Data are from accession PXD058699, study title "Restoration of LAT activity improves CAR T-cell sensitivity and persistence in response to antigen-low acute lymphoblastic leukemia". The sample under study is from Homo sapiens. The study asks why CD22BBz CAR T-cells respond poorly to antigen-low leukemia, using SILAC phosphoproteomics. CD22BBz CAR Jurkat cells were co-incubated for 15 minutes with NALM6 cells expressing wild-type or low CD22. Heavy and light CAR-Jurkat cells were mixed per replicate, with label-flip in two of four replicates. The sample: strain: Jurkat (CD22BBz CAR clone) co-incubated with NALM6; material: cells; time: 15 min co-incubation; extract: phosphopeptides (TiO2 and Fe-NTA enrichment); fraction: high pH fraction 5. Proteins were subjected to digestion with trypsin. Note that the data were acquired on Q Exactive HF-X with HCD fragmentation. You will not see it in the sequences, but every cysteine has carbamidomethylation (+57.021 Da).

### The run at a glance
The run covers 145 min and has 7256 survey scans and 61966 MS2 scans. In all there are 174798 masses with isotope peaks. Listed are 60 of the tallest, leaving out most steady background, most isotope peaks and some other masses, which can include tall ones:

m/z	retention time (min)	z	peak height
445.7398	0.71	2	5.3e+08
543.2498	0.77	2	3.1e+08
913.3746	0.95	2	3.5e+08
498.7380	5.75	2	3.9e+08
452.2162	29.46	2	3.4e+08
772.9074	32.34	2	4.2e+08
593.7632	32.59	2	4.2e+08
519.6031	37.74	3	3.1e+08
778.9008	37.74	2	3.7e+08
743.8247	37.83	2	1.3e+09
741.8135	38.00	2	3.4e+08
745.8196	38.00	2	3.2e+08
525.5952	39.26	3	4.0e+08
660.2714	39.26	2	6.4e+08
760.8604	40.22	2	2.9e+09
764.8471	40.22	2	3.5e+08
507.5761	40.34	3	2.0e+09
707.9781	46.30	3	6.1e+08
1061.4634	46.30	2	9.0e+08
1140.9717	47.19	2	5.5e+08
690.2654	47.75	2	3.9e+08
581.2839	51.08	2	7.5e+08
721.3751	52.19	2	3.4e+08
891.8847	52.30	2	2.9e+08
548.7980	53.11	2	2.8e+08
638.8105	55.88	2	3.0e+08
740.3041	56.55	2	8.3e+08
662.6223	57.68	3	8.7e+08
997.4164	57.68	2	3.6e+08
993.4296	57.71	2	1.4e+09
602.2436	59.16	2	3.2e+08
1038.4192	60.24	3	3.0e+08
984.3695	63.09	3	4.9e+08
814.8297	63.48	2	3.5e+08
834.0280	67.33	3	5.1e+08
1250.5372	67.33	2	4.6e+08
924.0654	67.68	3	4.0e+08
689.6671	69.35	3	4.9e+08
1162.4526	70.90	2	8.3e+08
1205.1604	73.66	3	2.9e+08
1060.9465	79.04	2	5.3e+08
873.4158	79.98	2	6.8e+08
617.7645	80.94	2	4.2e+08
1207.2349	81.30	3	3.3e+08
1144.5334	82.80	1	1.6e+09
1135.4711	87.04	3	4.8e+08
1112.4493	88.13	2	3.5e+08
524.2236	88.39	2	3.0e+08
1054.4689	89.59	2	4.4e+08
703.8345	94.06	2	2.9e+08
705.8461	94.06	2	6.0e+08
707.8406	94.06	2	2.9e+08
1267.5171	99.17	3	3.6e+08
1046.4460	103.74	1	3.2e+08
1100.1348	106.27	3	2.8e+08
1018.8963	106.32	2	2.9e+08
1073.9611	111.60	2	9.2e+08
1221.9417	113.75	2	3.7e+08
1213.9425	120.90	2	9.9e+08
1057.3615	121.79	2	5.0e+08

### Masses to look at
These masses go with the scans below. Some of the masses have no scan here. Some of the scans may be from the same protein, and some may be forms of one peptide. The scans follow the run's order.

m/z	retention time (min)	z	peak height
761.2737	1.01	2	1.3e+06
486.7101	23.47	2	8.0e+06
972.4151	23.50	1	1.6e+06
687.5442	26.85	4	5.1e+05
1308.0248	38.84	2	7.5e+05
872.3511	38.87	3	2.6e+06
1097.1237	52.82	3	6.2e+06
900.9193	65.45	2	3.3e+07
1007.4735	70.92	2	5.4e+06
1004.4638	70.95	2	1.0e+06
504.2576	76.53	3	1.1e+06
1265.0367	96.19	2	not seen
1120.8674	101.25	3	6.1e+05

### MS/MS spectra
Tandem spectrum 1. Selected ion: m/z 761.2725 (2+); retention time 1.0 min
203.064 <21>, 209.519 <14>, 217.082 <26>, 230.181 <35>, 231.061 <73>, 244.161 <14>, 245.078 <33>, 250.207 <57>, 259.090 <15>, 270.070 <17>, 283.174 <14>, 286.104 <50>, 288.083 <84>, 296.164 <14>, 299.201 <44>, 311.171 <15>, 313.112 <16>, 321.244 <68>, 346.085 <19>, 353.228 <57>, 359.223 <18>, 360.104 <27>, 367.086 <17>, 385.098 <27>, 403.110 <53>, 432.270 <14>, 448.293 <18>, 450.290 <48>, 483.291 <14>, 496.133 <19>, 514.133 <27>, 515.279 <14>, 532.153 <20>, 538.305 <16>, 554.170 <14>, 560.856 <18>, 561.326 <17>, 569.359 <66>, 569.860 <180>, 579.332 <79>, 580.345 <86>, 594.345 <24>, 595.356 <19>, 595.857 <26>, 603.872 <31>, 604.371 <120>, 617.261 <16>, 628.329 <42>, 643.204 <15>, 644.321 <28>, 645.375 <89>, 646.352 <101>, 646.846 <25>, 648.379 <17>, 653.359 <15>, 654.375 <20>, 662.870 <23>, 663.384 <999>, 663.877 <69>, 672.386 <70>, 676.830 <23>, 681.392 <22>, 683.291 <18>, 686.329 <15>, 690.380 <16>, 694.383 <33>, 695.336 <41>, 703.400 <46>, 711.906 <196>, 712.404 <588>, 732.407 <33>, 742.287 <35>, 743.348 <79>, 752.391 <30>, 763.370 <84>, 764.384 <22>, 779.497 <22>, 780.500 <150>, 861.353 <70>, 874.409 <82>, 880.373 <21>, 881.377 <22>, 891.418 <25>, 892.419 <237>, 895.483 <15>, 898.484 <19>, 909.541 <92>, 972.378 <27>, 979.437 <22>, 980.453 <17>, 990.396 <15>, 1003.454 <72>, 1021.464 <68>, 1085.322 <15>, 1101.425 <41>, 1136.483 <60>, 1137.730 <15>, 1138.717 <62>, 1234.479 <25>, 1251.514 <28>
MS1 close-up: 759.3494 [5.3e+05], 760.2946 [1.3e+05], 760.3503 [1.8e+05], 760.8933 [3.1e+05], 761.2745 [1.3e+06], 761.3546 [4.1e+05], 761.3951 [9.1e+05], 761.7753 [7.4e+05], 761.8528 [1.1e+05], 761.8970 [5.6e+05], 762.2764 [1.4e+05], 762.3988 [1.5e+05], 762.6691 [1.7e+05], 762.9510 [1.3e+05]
Candidate peptides:
- GDDDEES(ph)DEEAVK(+4) - 0.99
From: U4/U6 small nuclear ribonucleoprotein Prp3 (PRPF3, O43395)
Assignments: 892.42 y8-H3PO4; 288.08 b3; 579.33 y5; 861.35 y7; 1021.46 y9-H3PO4; 321.24 y3; 1136.48 y10-H3PO4; 250.21 y2; 403.11 b4; 450.29 y4; 1101.43 y9-H2O; 1251.51 y11-H3PO4; 360.10 int. DDE; 385.10 b4-H2O; 972.38 y8-H2O; 532.15 b5; 346.09 int. DDD; 270.07 b3-H2O; 990.40 y8

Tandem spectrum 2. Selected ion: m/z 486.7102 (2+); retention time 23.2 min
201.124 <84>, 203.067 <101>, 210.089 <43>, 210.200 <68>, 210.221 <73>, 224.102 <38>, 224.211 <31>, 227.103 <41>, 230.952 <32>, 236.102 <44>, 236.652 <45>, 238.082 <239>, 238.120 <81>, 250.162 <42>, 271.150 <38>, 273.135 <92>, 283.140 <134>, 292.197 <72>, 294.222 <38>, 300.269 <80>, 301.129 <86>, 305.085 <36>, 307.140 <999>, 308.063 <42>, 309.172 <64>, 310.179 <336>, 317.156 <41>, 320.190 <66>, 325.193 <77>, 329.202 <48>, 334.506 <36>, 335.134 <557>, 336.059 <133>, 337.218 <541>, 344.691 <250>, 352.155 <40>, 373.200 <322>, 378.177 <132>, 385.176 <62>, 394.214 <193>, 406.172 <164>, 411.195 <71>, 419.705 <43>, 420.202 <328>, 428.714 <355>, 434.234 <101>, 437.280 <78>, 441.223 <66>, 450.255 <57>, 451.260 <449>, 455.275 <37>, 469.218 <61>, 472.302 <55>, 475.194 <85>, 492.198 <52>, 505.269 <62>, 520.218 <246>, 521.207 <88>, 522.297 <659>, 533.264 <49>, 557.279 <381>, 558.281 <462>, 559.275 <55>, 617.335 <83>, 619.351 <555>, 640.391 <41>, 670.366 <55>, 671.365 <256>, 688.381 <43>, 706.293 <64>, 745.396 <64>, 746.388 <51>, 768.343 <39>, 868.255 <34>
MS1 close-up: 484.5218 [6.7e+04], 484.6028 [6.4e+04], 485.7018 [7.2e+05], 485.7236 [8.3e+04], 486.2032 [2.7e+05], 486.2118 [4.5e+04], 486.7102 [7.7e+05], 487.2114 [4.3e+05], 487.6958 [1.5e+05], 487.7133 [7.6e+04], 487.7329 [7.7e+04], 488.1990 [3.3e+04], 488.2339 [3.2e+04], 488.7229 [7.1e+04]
Candidate peptides:
- EGS(ph)PANWK(+4) - 0.99
From: Actin-like protein 6A (ACTL6A, O96019)
Assignments: 522.30 y4; 619.35 y5; 337.22 y2; 451.26 y3; 310.18 y5 2+; 373.20 y7-H3PO4 2+; 344.69 y6-H3PO4 2+; 283.14 int. PAN; 336.06 b3-H2O; 434.23 y3-NH3; 320.19 y2-NH3; 745.40 y7-H3PO4; 505.27 y4-NH3; 469.22 int. PANW; 768.34 y6-H2O

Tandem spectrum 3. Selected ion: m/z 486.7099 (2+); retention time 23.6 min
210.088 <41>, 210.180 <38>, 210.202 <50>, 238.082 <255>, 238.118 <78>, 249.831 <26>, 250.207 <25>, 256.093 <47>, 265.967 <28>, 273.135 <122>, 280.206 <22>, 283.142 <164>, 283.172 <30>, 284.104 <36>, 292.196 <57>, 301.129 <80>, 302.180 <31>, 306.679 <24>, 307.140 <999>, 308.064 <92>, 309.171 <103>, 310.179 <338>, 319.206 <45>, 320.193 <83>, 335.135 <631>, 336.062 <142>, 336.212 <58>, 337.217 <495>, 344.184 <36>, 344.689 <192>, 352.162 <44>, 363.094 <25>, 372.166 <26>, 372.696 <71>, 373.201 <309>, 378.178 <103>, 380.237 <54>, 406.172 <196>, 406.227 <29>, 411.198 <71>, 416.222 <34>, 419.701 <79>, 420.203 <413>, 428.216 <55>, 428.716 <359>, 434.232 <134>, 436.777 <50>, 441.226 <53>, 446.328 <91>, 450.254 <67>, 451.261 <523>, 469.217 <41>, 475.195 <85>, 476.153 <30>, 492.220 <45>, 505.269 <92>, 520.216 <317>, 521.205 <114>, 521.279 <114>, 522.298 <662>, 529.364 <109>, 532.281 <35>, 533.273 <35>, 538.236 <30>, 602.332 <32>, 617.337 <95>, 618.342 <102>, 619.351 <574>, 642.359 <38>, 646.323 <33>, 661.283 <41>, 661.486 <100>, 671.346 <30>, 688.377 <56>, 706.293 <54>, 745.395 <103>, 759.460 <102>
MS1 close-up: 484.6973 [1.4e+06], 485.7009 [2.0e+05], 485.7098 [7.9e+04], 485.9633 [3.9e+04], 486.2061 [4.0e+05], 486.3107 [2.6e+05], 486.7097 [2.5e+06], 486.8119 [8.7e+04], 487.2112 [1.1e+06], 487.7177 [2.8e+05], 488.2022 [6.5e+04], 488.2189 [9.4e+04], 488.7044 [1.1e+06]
The same precursor as scan 2 and at about the same time. Shared peaks include that scan's y2, y3, y4, y5 and y5 2+.
Candidate peptides:
- EGS(ph)PANWK(+4) - 0.99
From: Actin-like protein 6A (ACTL6A, O96019)
Assignments: 522.30 y4; 619.35 y5; 451.26 y3; 337.22 y2; 310.18 y5 2+; 373.20 y7-H3PO4 2+; 344.69 y6-H3PO4 2+; 283.14 int. PAN; 336.06 b3-H2O; 434.23 y3-NH3; 745.40 y7-H3PO4; 505.27 y4-NH3; 320.19 y2-NH3; 688.38 y6-H3PO4; 256.09 b3-H3PO4; 319.21 y2-H2O; 469.22 int. PANW; 372.17 int. ANW

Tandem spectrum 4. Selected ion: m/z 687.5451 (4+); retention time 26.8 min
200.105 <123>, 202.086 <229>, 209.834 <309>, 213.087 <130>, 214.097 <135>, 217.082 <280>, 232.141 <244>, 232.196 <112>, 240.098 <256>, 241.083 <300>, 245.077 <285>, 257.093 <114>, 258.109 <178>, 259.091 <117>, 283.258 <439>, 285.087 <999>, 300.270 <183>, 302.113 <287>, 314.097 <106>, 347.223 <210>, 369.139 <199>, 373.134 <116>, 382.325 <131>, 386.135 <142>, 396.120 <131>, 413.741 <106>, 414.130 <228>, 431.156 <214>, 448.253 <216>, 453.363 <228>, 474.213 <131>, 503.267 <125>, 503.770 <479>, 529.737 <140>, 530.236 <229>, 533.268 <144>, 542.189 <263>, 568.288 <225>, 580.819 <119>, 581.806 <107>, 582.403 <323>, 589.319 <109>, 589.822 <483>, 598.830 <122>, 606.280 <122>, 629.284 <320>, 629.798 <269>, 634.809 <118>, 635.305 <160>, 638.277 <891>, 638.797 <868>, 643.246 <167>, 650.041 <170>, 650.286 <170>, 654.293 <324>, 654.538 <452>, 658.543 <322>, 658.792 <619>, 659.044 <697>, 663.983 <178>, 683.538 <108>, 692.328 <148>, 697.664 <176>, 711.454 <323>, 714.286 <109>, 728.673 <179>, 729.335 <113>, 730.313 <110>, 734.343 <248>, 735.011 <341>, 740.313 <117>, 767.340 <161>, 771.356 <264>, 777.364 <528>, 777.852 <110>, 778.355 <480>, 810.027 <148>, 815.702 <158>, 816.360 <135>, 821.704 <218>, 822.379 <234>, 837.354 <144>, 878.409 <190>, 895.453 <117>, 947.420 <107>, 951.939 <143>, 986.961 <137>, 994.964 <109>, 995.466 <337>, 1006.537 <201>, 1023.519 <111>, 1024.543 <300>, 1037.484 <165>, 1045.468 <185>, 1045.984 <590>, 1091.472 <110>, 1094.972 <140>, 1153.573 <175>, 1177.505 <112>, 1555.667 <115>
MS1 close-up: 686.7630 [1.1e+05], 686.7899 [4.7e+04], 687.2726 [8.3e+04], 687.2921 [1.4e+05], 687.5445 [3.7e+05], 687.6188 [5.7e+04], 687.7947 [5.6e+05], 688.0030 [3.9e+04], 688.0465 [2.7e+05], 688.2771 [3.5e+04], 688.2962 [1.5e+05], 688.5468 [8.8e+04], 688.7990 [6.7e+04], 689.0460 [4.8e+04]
Candidate peptides:
- WDEQTSNTK(+4)GDDDEES(ph)DEEAVK(+4)K(+4) - 0.98
From: U4/U6 small nuclear ribonucleoprotein Prp3 (PRPF3, O43395)
Assignments: 1045.98 y19-H3PO4 2+; 778.36 y14-H3PO4 2+; 283.26 y2; 995.47 y18-H3PO4 2+; 582.40 y5; 711.45 y6; 1024.54 y9-H3PO4; 302.11 b2; 542.19 b4-NH3; 453.36 y4; 448.25 y8-H3PO4 2+; 431.16 b3; 347.22 y6-H2O 2+; 1153.57 y10-H3PO4; 635.31 y11-H3PO4 2+ M+1; 692.33 y12-H3PO4 2+; 951.94 y17-H3PO4 2+; 1094.97 y19 2+; 382.33 y3; 634.81 y11-H3PO4 2+; 373.13 int. DEQ; 1555.67 y14-H3PO4; 730.31 y19 3+; 413.74 y7 2+

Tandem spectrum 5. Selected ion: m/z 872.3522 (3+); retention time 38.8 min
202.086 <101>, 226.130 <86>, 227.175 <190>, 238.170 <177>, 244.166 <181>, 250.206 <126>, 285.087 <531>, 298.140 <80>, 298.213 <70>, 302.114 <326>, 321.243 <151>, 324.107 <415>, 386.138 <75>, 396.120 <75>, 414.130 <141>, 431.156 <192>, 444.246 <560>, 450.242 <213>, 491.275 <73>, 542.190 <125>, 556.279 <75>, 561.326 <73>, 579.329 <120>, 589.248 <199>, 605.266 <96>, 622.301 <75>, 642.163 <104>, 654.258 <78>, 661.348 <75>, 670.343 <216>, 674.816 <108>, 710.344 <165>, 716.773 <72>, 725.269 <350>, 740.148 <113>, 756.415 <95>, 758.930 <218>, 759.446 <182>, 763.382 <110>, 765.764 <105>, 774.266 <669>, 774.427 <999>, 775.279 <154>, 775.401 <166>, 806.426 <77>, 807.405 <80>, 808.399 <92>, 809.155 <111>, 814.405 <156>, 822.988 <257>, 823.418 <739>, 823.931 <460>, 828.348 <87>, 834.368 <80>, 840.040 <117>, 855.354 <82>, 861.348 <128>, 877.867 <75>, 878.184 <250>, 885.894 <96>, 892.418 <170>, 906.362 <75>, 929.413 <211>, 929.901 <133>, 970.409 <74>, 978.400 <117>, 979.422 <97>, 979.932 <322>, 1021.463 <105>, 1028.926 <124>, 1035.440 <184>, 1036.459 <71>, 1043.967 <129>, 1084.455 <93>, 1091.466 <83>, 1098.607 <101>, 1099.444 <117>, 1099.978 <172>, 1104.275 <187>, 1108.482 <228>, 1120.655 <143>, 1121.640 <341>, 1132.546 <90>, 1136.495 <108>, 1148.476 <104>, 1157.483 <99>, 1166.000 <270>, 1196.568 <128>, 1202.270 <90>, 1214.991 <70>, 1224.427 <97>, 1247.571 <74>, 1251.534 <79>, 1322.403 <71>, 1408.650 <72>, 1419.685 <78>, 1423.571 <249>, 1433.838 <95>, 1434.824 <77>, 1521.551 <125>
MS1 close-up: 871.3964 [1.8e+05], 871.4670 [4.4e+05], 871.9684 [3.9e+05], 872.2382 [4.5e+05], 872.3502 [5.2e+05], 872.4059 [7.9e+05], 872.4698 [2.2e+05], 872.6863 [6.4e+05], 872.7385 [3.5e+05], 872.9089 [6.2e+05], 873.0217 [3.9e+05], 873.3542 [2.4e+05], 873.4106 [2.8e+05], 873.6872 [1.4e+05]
Compared with scan 4, the neutral mass is about 132.12 Da lighter. Shared peaks include that scan's b2 and b3. Moved by the same mass, divided by the ion's charge: that scan's y3 to 250.21 (y2 here), y4 to 321.24 (y3 here), y6 to 579.33 (y5 here), y19 2+ to 1028.93 (y18 2+ here).
Candidate peptides:
- WDEQTSNTK(+4)GDDDEES(ph)DEEAVK(+4) - 0.99
From: U4/U6 small nuclear ribonucleoprotein Prp3 (PRPF3, O43395)
Assignments: 302.11 b2; 979.93 y18-H3PO4 2+; 1166.00 y21-H3PO4 2+; 1423.57 y13-H3PO4; 1108.48 y20-H3PO4 2+; 929.41 y17-H3PO4 2+; 431.16 b3; 892.42 y8-H3PO4; 321.24 y3; 1043.97 y19-H3PO4 2+; 861.35 b7; 250.21 y2; 542.19 b4-NH3; 1521.55 y13; 1028.93 y18 2+; 579.33 y5; 978.40 y17 2+; 763.38 y7-H3PO4; 1136.50 y10-H3PO4; 1021.46 y9-H3PO4; 1148.48 y20-H2O 2+; 1157.48 y20 2+; 1224.43 b21-NH3 2+; 885.89 y16-H3PO4 2+; 1084.46 y19-NH3 2+; 1251.53 y11-H3PO4; 877.87 b15 2+; 561.33 y5-H2O; 1214.99 y21 2+

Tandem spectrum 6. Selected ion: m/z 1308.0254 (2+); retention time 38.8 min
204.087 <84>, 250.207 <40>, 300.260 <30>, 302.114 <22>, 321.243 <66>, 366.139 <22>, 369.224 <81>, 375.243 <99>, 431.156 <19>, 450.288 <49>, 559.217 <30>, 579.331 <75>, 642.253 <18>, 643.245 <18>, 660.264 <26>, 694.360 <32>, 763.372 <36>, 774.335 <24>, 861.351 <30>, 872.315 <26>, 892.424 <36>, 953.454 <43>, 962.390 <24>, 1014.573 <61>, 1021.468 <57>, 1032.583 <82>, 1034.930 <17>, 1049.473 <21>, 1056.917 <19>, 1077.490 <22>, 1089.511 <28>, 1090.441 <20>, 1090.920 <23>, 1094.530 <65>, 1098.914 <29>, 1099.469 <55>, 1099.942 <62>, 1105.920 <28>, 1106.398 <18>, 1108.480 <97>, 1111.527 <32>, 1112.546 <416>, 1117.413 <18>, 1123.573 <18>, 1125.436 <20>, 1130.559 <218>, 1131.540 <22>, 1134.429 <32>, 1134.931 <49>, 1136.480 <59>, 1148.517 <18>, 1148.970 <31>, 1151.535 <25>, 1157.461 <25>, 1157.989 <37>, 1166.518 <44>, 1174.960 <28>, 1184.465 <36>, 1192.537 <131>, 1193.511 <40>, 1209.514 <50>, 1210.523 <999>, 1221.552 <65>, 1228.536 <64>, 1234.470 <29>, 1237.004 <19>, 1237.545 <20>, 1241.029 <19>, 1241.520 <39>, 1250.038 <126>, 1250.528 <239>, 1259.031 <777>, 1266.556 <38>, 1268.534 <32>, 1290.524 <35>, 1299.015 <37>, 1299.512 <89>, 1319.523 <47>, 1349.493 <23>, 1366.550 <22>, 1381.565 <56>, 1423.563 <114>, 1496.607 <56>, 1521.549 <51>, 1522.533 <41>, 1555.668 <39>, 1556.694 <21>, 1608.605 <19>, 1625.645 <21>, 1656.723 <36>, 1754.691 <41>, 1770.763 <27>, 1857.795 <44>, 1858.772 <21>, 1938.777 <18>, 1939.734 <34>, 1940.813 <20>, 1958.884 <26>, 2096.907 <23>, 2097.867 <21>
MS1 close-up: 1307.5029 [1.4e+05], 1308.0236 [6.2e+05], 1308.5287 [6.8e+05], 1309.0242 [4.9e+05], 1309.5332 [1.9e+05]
The same neutral mass as scan 5, at another charge and at about the same time. The peaks in common include scan 5's b2, b3, b7, y2, y3, y5, y13 and y20 2+.
Candidate peptides:
- WDEQTSNTK(+4)GDDDEES(ph)DEEAVK(+4) - 0.99
From: U4/U6 small nuclear ribonucleoprotein Prp3 (PRPF3, O43395)
Assignments: 1259.03 precursor-H3PO4 2+; 1423.56 y13-H3PO4; 1108.48 y20-H3PO4 2+; 1299.51 precursor-NH3 2+; 579.33 y5; 321.24 y3; 1136.48 y10-H3PO4; 1021.47 y9-H3PO4; 1496.61 b13; 1381.57 b12; 1521.55 y13; 1134.93 b20-H3PO4 2+ M+1; 450.29 y4; 1857.80 y17-H3PO4; 1754.69 b15; 250.21 y2; 1555.67 y14-H3PO4; 1266.56 b11; 1299.02 precursor-H2O 2+; 892.42 y8-H3PO4; 763.37 y7-H3PO4; 1656.72 y15-H3PO4; 694.36 y6; 1134.43 b20-H3PO4 2+; 1148.97 y20-NH3 2+; 559.22 b4; 861.35 b7; 1098.91 b19-H3PO4 2+; 1234.47 y10; 1770.76 y16-H3PO4; 1958.88 y18-H3PO4; 660.26 b5; 1151.54 b10; 1157.46 y20 2+; 962.39 b8; 1349.49 y11; 302.11 b2; 1366.55 y12-H3PO4; 1077.49 b9-NH3; 1625.65 b14; 431.16 b3; 1608.61 b14-NH3; 643.25 b5-NH3; 642.25 b5-H2O; 1938.78 b17-H3PO4

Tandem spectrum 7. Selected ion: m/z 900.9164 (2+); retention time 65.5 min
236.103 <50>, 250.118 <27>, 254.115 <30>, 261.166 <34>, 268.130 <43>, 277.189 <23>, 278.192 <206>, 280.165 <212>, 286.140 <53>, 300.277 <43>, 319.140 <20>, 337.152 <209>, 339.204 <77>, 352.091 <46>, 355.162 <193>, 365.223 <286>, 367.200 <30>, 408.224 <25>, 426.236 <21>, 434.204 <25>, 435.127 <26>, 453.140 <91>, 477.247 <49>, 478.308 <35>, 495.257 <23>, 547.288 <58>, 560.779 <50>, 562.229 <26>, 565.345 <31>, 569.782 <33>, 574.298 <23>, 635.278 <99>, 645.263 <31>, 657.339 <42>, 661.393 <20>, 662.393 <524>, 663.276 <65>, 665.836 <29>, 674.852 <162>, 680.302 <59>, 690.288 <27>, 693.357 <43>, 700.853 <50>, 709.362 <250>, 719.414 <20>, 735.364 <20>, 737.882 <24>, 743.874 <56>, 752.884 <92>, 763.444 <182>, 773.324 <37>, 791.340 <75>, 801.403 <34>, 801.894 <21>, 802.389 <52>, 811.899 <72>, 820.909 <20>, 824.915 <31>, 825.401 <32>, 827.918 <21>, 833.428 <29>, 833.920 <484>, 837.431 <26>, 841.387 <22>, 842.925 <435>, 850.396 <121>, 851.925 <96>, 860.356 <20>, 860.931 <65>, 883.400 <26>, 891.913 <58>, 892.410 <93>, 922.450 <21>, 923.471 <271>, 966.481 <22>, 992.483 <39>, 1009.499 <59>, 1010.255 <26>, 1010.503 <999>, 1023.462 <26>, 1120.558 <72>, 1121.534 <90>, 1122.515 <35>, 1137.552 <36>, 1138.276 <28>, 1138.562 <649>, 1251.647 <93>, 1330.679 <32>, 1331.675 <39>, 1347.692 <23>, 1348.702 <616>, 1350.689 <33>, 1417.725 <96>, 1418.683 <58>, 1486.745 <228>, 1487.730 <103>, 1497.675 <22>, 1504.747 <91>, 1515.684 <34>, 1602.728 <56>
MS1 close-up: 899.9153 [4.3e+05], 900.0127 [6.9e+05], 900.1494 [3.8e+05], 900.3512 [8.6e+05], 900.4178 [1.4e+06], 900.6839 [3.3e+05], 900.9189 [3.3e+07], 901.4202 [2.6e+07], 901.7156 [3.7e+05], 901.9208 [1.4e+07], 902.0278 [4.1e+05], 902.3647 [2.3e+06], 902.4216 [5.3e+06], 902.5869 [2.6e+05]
Candidate peptides:
- TPSS(ph)PLQSCTPSLSPR(+6) - 0.99
From: Adrenocortical dysplasia protein homolog (ACD, Q96AP0)
Assignments: 1010.50 y9; 1138.56 y10; 1348.70 y12; 662.39 y6; 365.22 y3; 923.47 y8; 709.36 y13-H3PO4 2+; 278.19 y2; 355.16 b4-H3PO4; 763.44 y7; 674.85 y12 2+; 850.40 y15 2+; 635.28 a6; 1417.73 y13-H3PO4; 851.93 precursor-H3PO4 2+; 1251.65 y11; 892.41 precursor-NH3 2+; 752.88 y14-H3PO4 2+; 453.14 b4; 1504.75 y14-H3PO4; 1121.53 y10-NH3; 339.20 int. PLQ; 791.34 b7; 1120.56 y10-H2O; 663.28 b6; 891.91 precursor-H2O 2+; 1602.73 y14; 286.14 b3; 560.78 y10-H2O 2+; 352.09 int. PSS(ph); 268.13 b3-H2O; 693.36 b7-H3PO4; 992.48 y9-H2O; 1331.68 y12-NH3; 773.32 b7-H2O; 478.31 y4; 1515.68 y13; 261.17 y2-NH3; 801.40 y15-H3PO4 2+; 569.78 y10 2+; 1330.68 y12-H2O; 645.26 b6-H2O; 565.35 y5; 690.29 int. PSS(ph)PLQ; 562.23 int. PSS(ph)PL; 435.13 b4-H2O; 1497.68 y13-H2O; 841.39 y15-H2O 2+; 426.24 int. PLQS; 860.36 b8-H2O

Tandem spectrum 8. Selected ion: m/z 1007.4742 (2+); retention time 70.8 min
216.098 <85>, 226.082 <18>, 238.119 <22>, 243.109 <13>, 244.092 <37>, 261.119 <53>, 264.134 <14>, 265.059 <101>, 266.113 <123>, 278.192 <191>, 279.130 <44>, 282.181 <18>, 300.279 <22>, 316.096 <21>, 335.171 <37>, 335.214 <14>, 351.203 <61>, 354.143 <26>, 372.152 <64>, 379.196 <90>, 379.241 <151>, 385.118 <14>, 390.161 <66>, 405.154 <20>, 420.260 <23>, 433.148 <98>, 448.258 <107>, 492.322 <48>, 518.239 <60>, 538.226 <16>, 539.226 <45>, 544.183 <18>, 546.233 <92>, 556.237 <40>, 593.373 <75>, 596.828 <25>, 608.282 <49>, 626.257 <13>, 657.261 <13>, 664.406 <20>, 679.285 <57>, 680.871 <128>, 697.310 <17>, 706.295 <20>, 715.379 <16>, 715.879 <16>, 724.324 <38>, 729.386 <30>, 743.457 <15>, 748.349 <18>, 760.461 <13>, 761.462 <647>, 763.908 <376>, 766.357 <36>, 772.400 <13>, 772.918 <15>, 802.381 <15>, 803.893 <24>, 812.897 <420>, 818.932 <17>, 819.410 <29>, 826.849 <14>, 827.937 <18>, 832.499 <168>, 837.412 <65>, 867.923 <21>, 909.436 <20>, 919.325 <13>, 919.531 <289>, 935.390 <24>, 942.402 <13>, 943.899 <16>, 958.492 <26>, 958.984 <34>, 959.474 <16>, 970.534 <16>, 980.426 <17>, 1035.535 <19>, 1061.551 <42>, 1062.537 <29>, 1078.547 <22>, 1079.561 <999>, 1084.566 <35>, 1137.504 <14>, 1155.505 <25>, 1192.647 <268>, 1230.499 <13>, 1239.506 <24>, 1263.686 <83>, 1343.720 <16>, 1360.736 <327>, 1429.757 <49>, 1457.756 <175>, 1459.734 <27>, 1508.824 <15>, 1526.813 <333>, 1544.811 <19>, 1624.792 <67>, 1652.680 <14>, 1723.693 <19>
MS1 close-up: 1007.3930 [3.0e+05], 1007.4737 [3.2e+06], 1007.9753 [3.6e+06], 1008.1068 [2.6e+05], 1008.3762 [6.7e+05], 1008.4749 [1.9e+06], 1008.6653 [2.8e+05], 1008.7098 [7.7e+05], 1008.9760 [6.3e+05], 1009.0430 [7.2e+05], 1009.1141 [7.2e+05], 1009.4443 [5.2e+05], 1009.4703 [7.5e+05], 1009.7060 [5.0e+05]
Candidate peptides:
- SSSQPS(ph)PAICSAPATLTPR(+6) - 0.99
From: Adrenocortical dysplasia protein homolog (ACD, Q96AP0)
Assignments: 1079.56 y10; 761.46 y7; 812.90 y15 2+; 763.91 y15-H3PO4 2+; 1526.81 y15-H3PO4; 1360.74 y13; 919.53 y9; 1192.65 y11; 278.19 y2; 832.50 y8; 379.24 y3; 680.87 y13 2+; 265.06 int. PS(ph); 433.15 int. PS(ph)PA; 546.23 int. PS(ph)PAI; 216.10 int. SQ; 1263.69 y12; 593.37 y5; 1624.79 y15; 390.16 b4; 837.41 b9-H3PO4; 372.15 b4-H2O; 1429.76 y14-H3PO4; 492.32 y4; 1061.55 y10-H2O; 556.24 b6-H3PO4; 724.32 b8-H3PO4; 244.09 b3-H2O; 1062.54 y10-NH3; 958.49 precursor-H3PO4 2+; 1155.51 b12-H3PO4; 596.83 y11 2+; 935.39 b9; 803.89 y15-H2O 2+; 867.92 y16-H2O 2+; 664.41 y6; 282.18 int. PAI; 827.94 y16-H3PO4 2+; 1343.72 y13-NH3; 715.88 y14-H3PO4 2+ M+1; 715.38 y14-H3PO4 2+; 743.46 y7-H2O

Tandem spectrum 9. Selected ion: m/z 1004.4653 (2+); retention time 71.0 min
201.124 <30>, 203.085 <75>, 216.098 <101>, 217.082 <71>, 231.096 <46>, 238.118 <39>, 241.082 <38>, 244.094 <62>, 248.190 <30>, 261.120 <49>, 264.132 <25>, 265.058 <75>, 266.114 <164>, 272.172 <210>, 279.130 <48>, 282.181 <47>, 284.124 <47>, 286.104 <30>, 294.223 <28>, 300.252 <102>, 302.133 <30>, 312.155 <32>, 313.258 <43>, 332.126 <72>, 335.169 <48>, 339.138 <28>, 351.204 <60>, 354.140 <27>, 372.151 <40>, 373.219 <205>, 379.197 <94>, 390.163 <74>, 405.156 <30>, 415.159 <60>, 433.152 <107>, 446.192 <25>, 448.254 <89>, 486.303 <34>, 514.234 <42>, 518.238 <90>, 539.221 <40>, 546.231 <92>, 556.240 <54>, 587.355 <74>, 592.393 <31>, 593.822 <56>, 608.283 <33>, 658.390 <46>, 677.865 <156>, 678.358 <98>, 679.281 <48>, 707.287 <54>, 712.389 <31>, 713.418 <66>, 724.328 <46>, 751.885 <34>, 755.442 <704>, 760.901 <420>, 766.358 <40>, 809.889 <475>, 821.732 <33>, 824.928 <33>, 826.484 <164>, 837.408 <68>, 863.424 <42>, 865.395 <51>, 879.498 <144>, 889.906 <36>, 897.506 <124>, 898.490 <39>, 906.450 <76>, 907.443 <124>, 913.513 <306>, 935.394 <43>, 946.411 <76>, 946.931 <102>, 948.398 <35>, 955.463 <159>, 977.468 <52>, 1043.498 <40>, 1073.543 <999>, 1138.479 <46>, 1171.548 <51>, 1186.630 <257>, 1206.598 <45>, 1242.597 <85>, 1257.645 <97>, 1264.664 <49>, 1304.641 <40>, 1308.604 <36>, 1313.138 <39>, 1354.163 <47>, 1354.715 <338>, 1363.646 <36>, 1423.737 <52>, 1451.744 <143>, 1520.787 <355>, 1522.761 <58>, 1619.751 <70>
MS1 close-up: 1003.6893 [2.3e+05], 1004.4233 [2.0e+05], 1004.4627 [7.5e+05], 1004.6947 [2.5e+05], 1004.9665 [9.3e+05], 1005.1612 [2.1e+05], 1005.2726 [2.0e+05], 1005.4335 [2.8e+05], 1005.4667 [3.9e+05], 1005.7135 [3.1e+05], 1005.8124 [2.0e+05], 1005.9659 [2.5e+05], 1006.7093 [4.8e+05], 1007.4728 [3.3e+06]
Relative to scan 8, the neutral mass is about 6.02 Da lighter. Recurring here: scan 8's b4 and b9. Moved by the same mass: that scan's y2 to 272.17, y3 to 373.22, y4 to 486.30, y5 to 587.36, y6 to 658.39.
Candidate peptides:
- SSSQPS(ph)PAICSAPATLTPR - 0.99
From: Adrenocortical dysplasia protein homolog (ACD, Q96AP0)
Assignments: 1073.54 y10; 755.44 y7; 809.89 y15 2+; 760.90 y15-H3PO4 2+; 1520.79 y15-H3PO4; 1354.72 y13; 913.51 y9; 1186.63 y11; 272.17 y2; 373.22 y3; 826.48 y8; 955.46 precursor-H3PO4 2+; 677.87 y13 2+; 433.15 int. PS(ph)PA; 216.10 int. SQ; 1257.65 y12; 546.23 int. PS(ph)PAI; 448.25 y9-H2O 2+; 265.06 int. PS(ph); 390.16 b4; 587.36 y5; 837.41 b9-H3PO4; 244.09 b3-H2O; 593.82 y11 2+; 556.24 b6-H3PO4; 1423.74 y14-H3PO4; 865.40 y16-NH3 2+; 282.18 int. PAI; 724.33 b8-H3PO4; 658.39 y6; 935.39 b9; 372.15 b4-H2O; 486.30 y4; 824.93 y16-H3PO4 2+

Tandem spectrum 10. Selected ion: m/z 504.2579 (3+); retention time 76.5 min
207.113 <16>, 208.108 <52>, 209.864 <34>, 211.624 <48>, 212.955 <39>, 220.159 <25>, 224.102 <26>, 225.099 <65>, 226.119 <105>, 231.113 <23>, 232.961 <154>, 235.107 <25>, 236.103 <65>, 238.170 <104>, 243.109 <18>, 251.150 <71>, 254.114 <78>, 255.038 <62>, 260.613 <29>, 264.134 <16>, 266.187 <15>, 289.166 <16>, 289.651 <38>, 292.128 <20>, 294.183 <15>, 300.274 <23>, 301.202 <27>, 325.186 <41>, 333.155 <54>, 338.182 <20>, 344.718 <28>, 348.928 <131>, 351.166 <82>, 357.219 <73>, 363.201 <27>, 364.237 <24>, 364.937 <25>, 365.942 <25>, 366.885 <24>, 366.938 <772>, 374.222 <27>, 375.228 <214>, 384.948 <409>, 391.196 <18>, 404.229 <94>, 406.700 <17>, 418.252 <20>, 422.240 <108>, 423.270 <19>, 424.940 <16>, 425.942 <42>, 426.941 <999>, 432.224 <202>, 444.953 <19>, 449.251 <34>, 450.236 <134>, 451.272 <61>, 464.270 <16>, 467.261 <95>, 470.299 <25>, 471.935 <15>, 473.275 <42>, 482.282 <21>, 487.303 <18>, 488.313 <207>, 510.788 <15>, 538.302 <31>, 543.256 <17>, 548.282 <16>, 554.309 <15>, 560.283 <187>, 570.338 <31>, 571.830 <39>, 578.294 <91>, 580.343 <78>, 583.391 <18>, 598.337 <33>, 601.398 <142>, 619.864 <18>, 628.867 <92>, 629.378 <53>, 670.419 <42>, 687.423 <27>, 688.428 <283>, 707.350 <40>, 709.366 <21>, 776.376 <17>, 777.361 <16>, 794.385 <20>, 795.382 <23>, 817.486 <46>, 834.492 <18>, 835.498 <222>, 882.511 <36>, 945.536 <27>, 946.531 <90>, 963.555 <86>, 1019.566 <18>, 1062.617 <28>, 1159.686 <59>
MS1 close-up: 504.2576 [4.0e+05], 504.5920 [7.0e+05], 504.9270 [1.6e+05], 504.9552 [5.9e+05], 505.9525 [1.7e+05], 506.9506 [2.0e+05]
Candidate peptides:
- SS(ph)PPVQFSLLHSK(+4) - 0.70
- S(ph)SPPVQFSLLHSK(+4) - 0.30
Localization is not certain.
From: AP-2 complex subunit alpha-1 (AP2A1, O95782)
Assignments under the best match: 688.43 y6; 835.50 y7; 375.23 y3; 488.31 y4; 601.40 y5; 450.24 b5-H3PO4; 422.24 int. PPVQ; 238.17 y2; 628.87 y11 2+; 578.29 b6-H3PO4; 946.53 y8-NH3; 963.56 y8; 351.17 b4-H3PO4; 580.34 y10 2+; 254.11 b3-H3PO4; 357.22 y3-H2O; 255.04 b2; 1159.69 y10; 817.49 y7-H2O; 670.42 y6-H2O; 473.28 y8-H2O 2+; 325.19 int. PVQ; 571.83 y10-NH3 2+; 1062.62 y9; 344.72 y6 2+; 301.20 y5 2+; 945.54 y8-H2O; 470.30 y4-H2O; 220.16 y2-H2O; 364.24 int. LLH; 482.28 y8 2+; 418.25 y7 2+; 338.18 int. LHS; 619.86 y11-H2O 2+; 583.39 y5-H2O; 294.18 int. PPV

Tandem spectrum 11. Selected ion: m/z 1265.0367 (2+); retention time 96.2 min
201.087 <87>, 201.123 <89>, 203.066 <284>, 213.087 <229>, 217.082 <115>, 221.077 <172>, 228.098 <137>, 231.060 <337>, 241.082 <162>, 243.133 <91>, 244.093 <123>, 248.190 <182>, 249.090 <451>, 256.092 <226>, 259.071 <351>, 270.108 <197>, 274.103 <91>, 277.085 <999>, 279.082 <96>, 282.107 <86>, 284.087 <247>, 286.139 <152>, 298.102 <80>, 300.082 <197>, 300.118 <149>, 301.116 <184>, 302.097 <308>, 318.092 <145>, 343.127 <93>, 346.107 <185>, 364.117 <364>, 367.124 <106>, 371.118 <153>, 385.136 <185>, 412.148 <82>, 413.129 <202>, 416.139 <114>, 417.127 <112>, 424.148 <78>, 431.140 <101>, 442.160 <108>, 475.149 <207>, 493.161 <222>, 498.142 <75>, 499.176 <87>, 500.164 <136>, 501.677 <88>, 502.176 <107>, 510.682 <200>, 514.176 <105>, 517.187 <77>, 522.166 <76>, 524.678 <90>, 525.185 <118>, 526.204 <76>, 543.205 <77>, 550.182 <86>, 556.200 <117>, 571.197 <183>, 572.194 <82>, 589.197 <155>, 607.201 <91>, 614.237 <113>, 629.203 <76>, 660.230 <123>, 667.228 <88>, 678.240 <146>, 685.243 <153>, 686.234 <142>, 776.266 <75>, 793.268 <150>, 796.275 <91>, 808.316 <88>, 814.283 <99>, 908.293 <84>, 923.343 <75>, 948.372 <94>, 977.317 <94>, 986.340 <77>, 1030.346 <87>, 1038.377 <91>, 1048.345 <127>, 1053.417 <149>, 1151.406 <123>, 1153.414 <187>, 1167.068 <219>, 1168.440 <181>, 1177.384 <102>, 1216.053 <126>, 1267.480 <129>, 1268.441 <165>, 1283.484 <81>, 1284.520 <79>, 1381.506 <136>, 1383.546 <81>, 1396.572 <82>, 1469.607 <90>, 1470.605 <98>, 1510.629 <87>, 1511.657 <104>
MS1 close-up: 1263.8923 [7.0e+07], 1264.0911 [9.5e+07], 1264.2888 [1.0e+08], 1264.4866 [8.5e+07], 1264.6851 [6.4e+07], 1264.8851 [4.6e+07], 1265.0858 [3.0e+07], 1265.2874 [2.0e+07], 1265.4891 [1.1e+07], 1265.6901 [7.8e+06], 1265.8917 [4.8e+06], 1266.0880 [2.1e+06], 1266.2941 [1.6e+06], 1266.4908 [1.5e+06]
Candidate peptides:
- M(ox)ESEK(+4)IYMTANPYLCT(ph)ECGK(+4) - 0.15
- M(ox)ESEK(+4)IY(ph)MTANPYLCTECGK(+4) - 0.10
Localization is not certain.
From: Zinc finger protein 883 (ZNF883, P0CG24), if the peptide is right
Assignments under the best match: 277.09 b2; 249.09 a2; 364.12 b3; 259.07 b2-H2O; 213.09 b2-CH4SO; 493.16 b4; 475.15 b4-H2O; 346.11 b3-H2O; 300.12 b3-CH4SO; 678.24 y5; 1216.05 precursor-H3PO4 2+; 660.23 y5-H2O; 1396.57 y11

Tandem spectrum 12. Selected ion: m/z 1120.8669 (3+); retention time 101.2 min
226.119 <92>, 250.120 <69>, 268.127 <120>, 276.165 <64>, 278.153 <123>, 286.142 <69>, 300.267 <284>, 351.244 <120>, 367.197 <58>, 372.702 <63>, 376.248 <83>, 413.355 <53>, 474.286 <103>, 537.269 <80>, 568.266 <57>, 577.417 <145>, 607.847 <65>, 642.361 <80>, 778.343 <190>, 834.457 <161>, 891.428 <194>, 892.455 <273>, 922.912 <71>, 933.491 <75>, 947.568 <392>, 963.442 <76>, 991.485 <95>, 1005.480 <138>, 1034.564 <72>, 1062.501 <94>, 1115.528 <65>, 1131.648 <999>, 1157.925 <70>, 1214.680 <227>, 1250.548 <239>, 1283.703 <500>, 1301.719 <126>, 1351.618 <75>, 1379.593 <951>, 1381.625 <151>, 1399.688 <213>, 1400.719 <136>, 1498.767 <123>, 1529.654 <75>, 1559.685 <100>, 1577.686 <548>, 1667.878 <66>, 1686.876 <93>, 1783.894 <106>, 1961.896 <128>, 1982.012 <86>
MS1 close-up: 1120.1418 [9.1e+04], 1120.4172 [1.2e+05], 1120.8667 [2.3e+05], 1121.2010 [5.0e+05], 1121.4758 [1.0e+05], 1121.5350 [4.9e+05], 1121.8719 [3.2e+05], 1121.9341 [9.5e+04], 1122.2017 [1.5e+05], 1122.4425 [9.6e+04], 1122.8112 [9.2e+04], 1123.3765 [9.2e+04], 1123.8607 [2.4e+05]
Candidate peptides:
- R(+6)DPSSNDINGGMEPTPSTVST(ph)PSPSADLLGLR(+6) - 0.80
- R(+6)DPSSNDINGGMEPTPSTVSTPS(ph)PSADLLGLR(+6) - 0.05
Localization is not certain.
From: AP-2 complex subunit alpha-1 (AP2A1, O95782)
Assignments under the best match: 1131.65 y11; 1379.59 b13; 1577.69 b15; 947.57 y9; 892.46 y17 2+; 1250.55 b12; 1214.68 y12-H3PO4; 1399.69 y13; 891.43 b8; 778.34 b7; 577.42 y5; 1005.48 b9; 1961.90 b19; 1301.72 y13-H3PO4; 1498.77 y14; 278.15 b2; 351.24 y3; 268.13 int. TPS-H2O; 1783.89 y17; 474.29 y9 2+; 1559.69 b15-H2O; 991.49 y19 2+; 1062.50 b10; 1982.01 y19; 922.91 b18-H2O 2+; 286.14 int. TPS; 607.85 y12-H3PO4 2+

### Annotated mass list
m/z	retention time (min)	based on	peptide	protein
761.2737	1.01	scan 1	GDDDEES(ph)DEEAVK(+4)	PRPF3
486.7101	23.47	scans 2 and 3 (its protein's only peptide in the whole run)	EGS(ph)PANWK(+4)	ACTL6A (rests on one peptide)
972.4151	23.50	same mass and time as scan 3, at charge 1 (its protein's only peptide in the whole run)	EGS(ph)PANWK(+4)	ACTL6A (rests on one peptide)
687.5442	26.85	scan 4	WDEQTSNTK(+4)GDDDEES(ph)DEEAVK(+4)K(+4)	PRPF3
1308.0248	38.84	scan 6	WDEQTSNTK(+4)GDDDEES(ph)DEEAVK(+4)	PRPF3
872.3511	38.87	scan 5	WDEQTSNTK(+4)GDDDEES(ph)DEEAVK(+4)	PRPF3
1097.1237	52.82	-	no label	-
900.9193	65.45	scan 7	TPSS(ph)PLQSCTPSLSPR(+6)	ACD
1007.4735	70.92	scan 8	SSSQPS(ph)PAICSAPATLTPR(+6)	ACD
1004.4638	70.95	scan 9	SSSQPS(ph)PAICSAPATLTPR	ACD
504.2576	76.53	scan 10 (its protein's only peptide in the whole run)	SS(ph)PPVQFSLLHSK(+4) (site uncertain)	AP2A1 (rests on one peptide)
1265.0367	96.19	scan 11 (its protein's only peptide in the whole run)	M(ox)ESEK(+4)IYMTANPYLCT(ph)ECGK(+4) (only a guess)	ZNF883, if the peptide is right (rests on one peptide)
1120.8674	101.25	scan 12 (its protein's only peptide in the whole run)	R(+6)DPSSNDINGGMEPTPSTVST(ph)PSPSADLLGLR(+6) (site uncertain)	AP2A1 (rests on one peptide)

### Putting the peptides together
- Scans 1, 4, 5 and 6: 3 peptides of U4/U6 small nuclear ribonucleoprotein Prp3 (PRPF3, O43395). These scans cover residues 604-626 of its 683 residues.
- Scans 7, 8 and 9: 2 peptides of Adrenocortical dysplasia protein homolog (ACD, Q96AP0). These scans cover residues 311-329 and 336-351 of its 458 residues.
- Scans 10 and 12: 2 peptides of AP-2 complex subunit alpha-1 (AP2A1, O95782). These scans cover residues 517-529 and 633-664 of its 977 residues.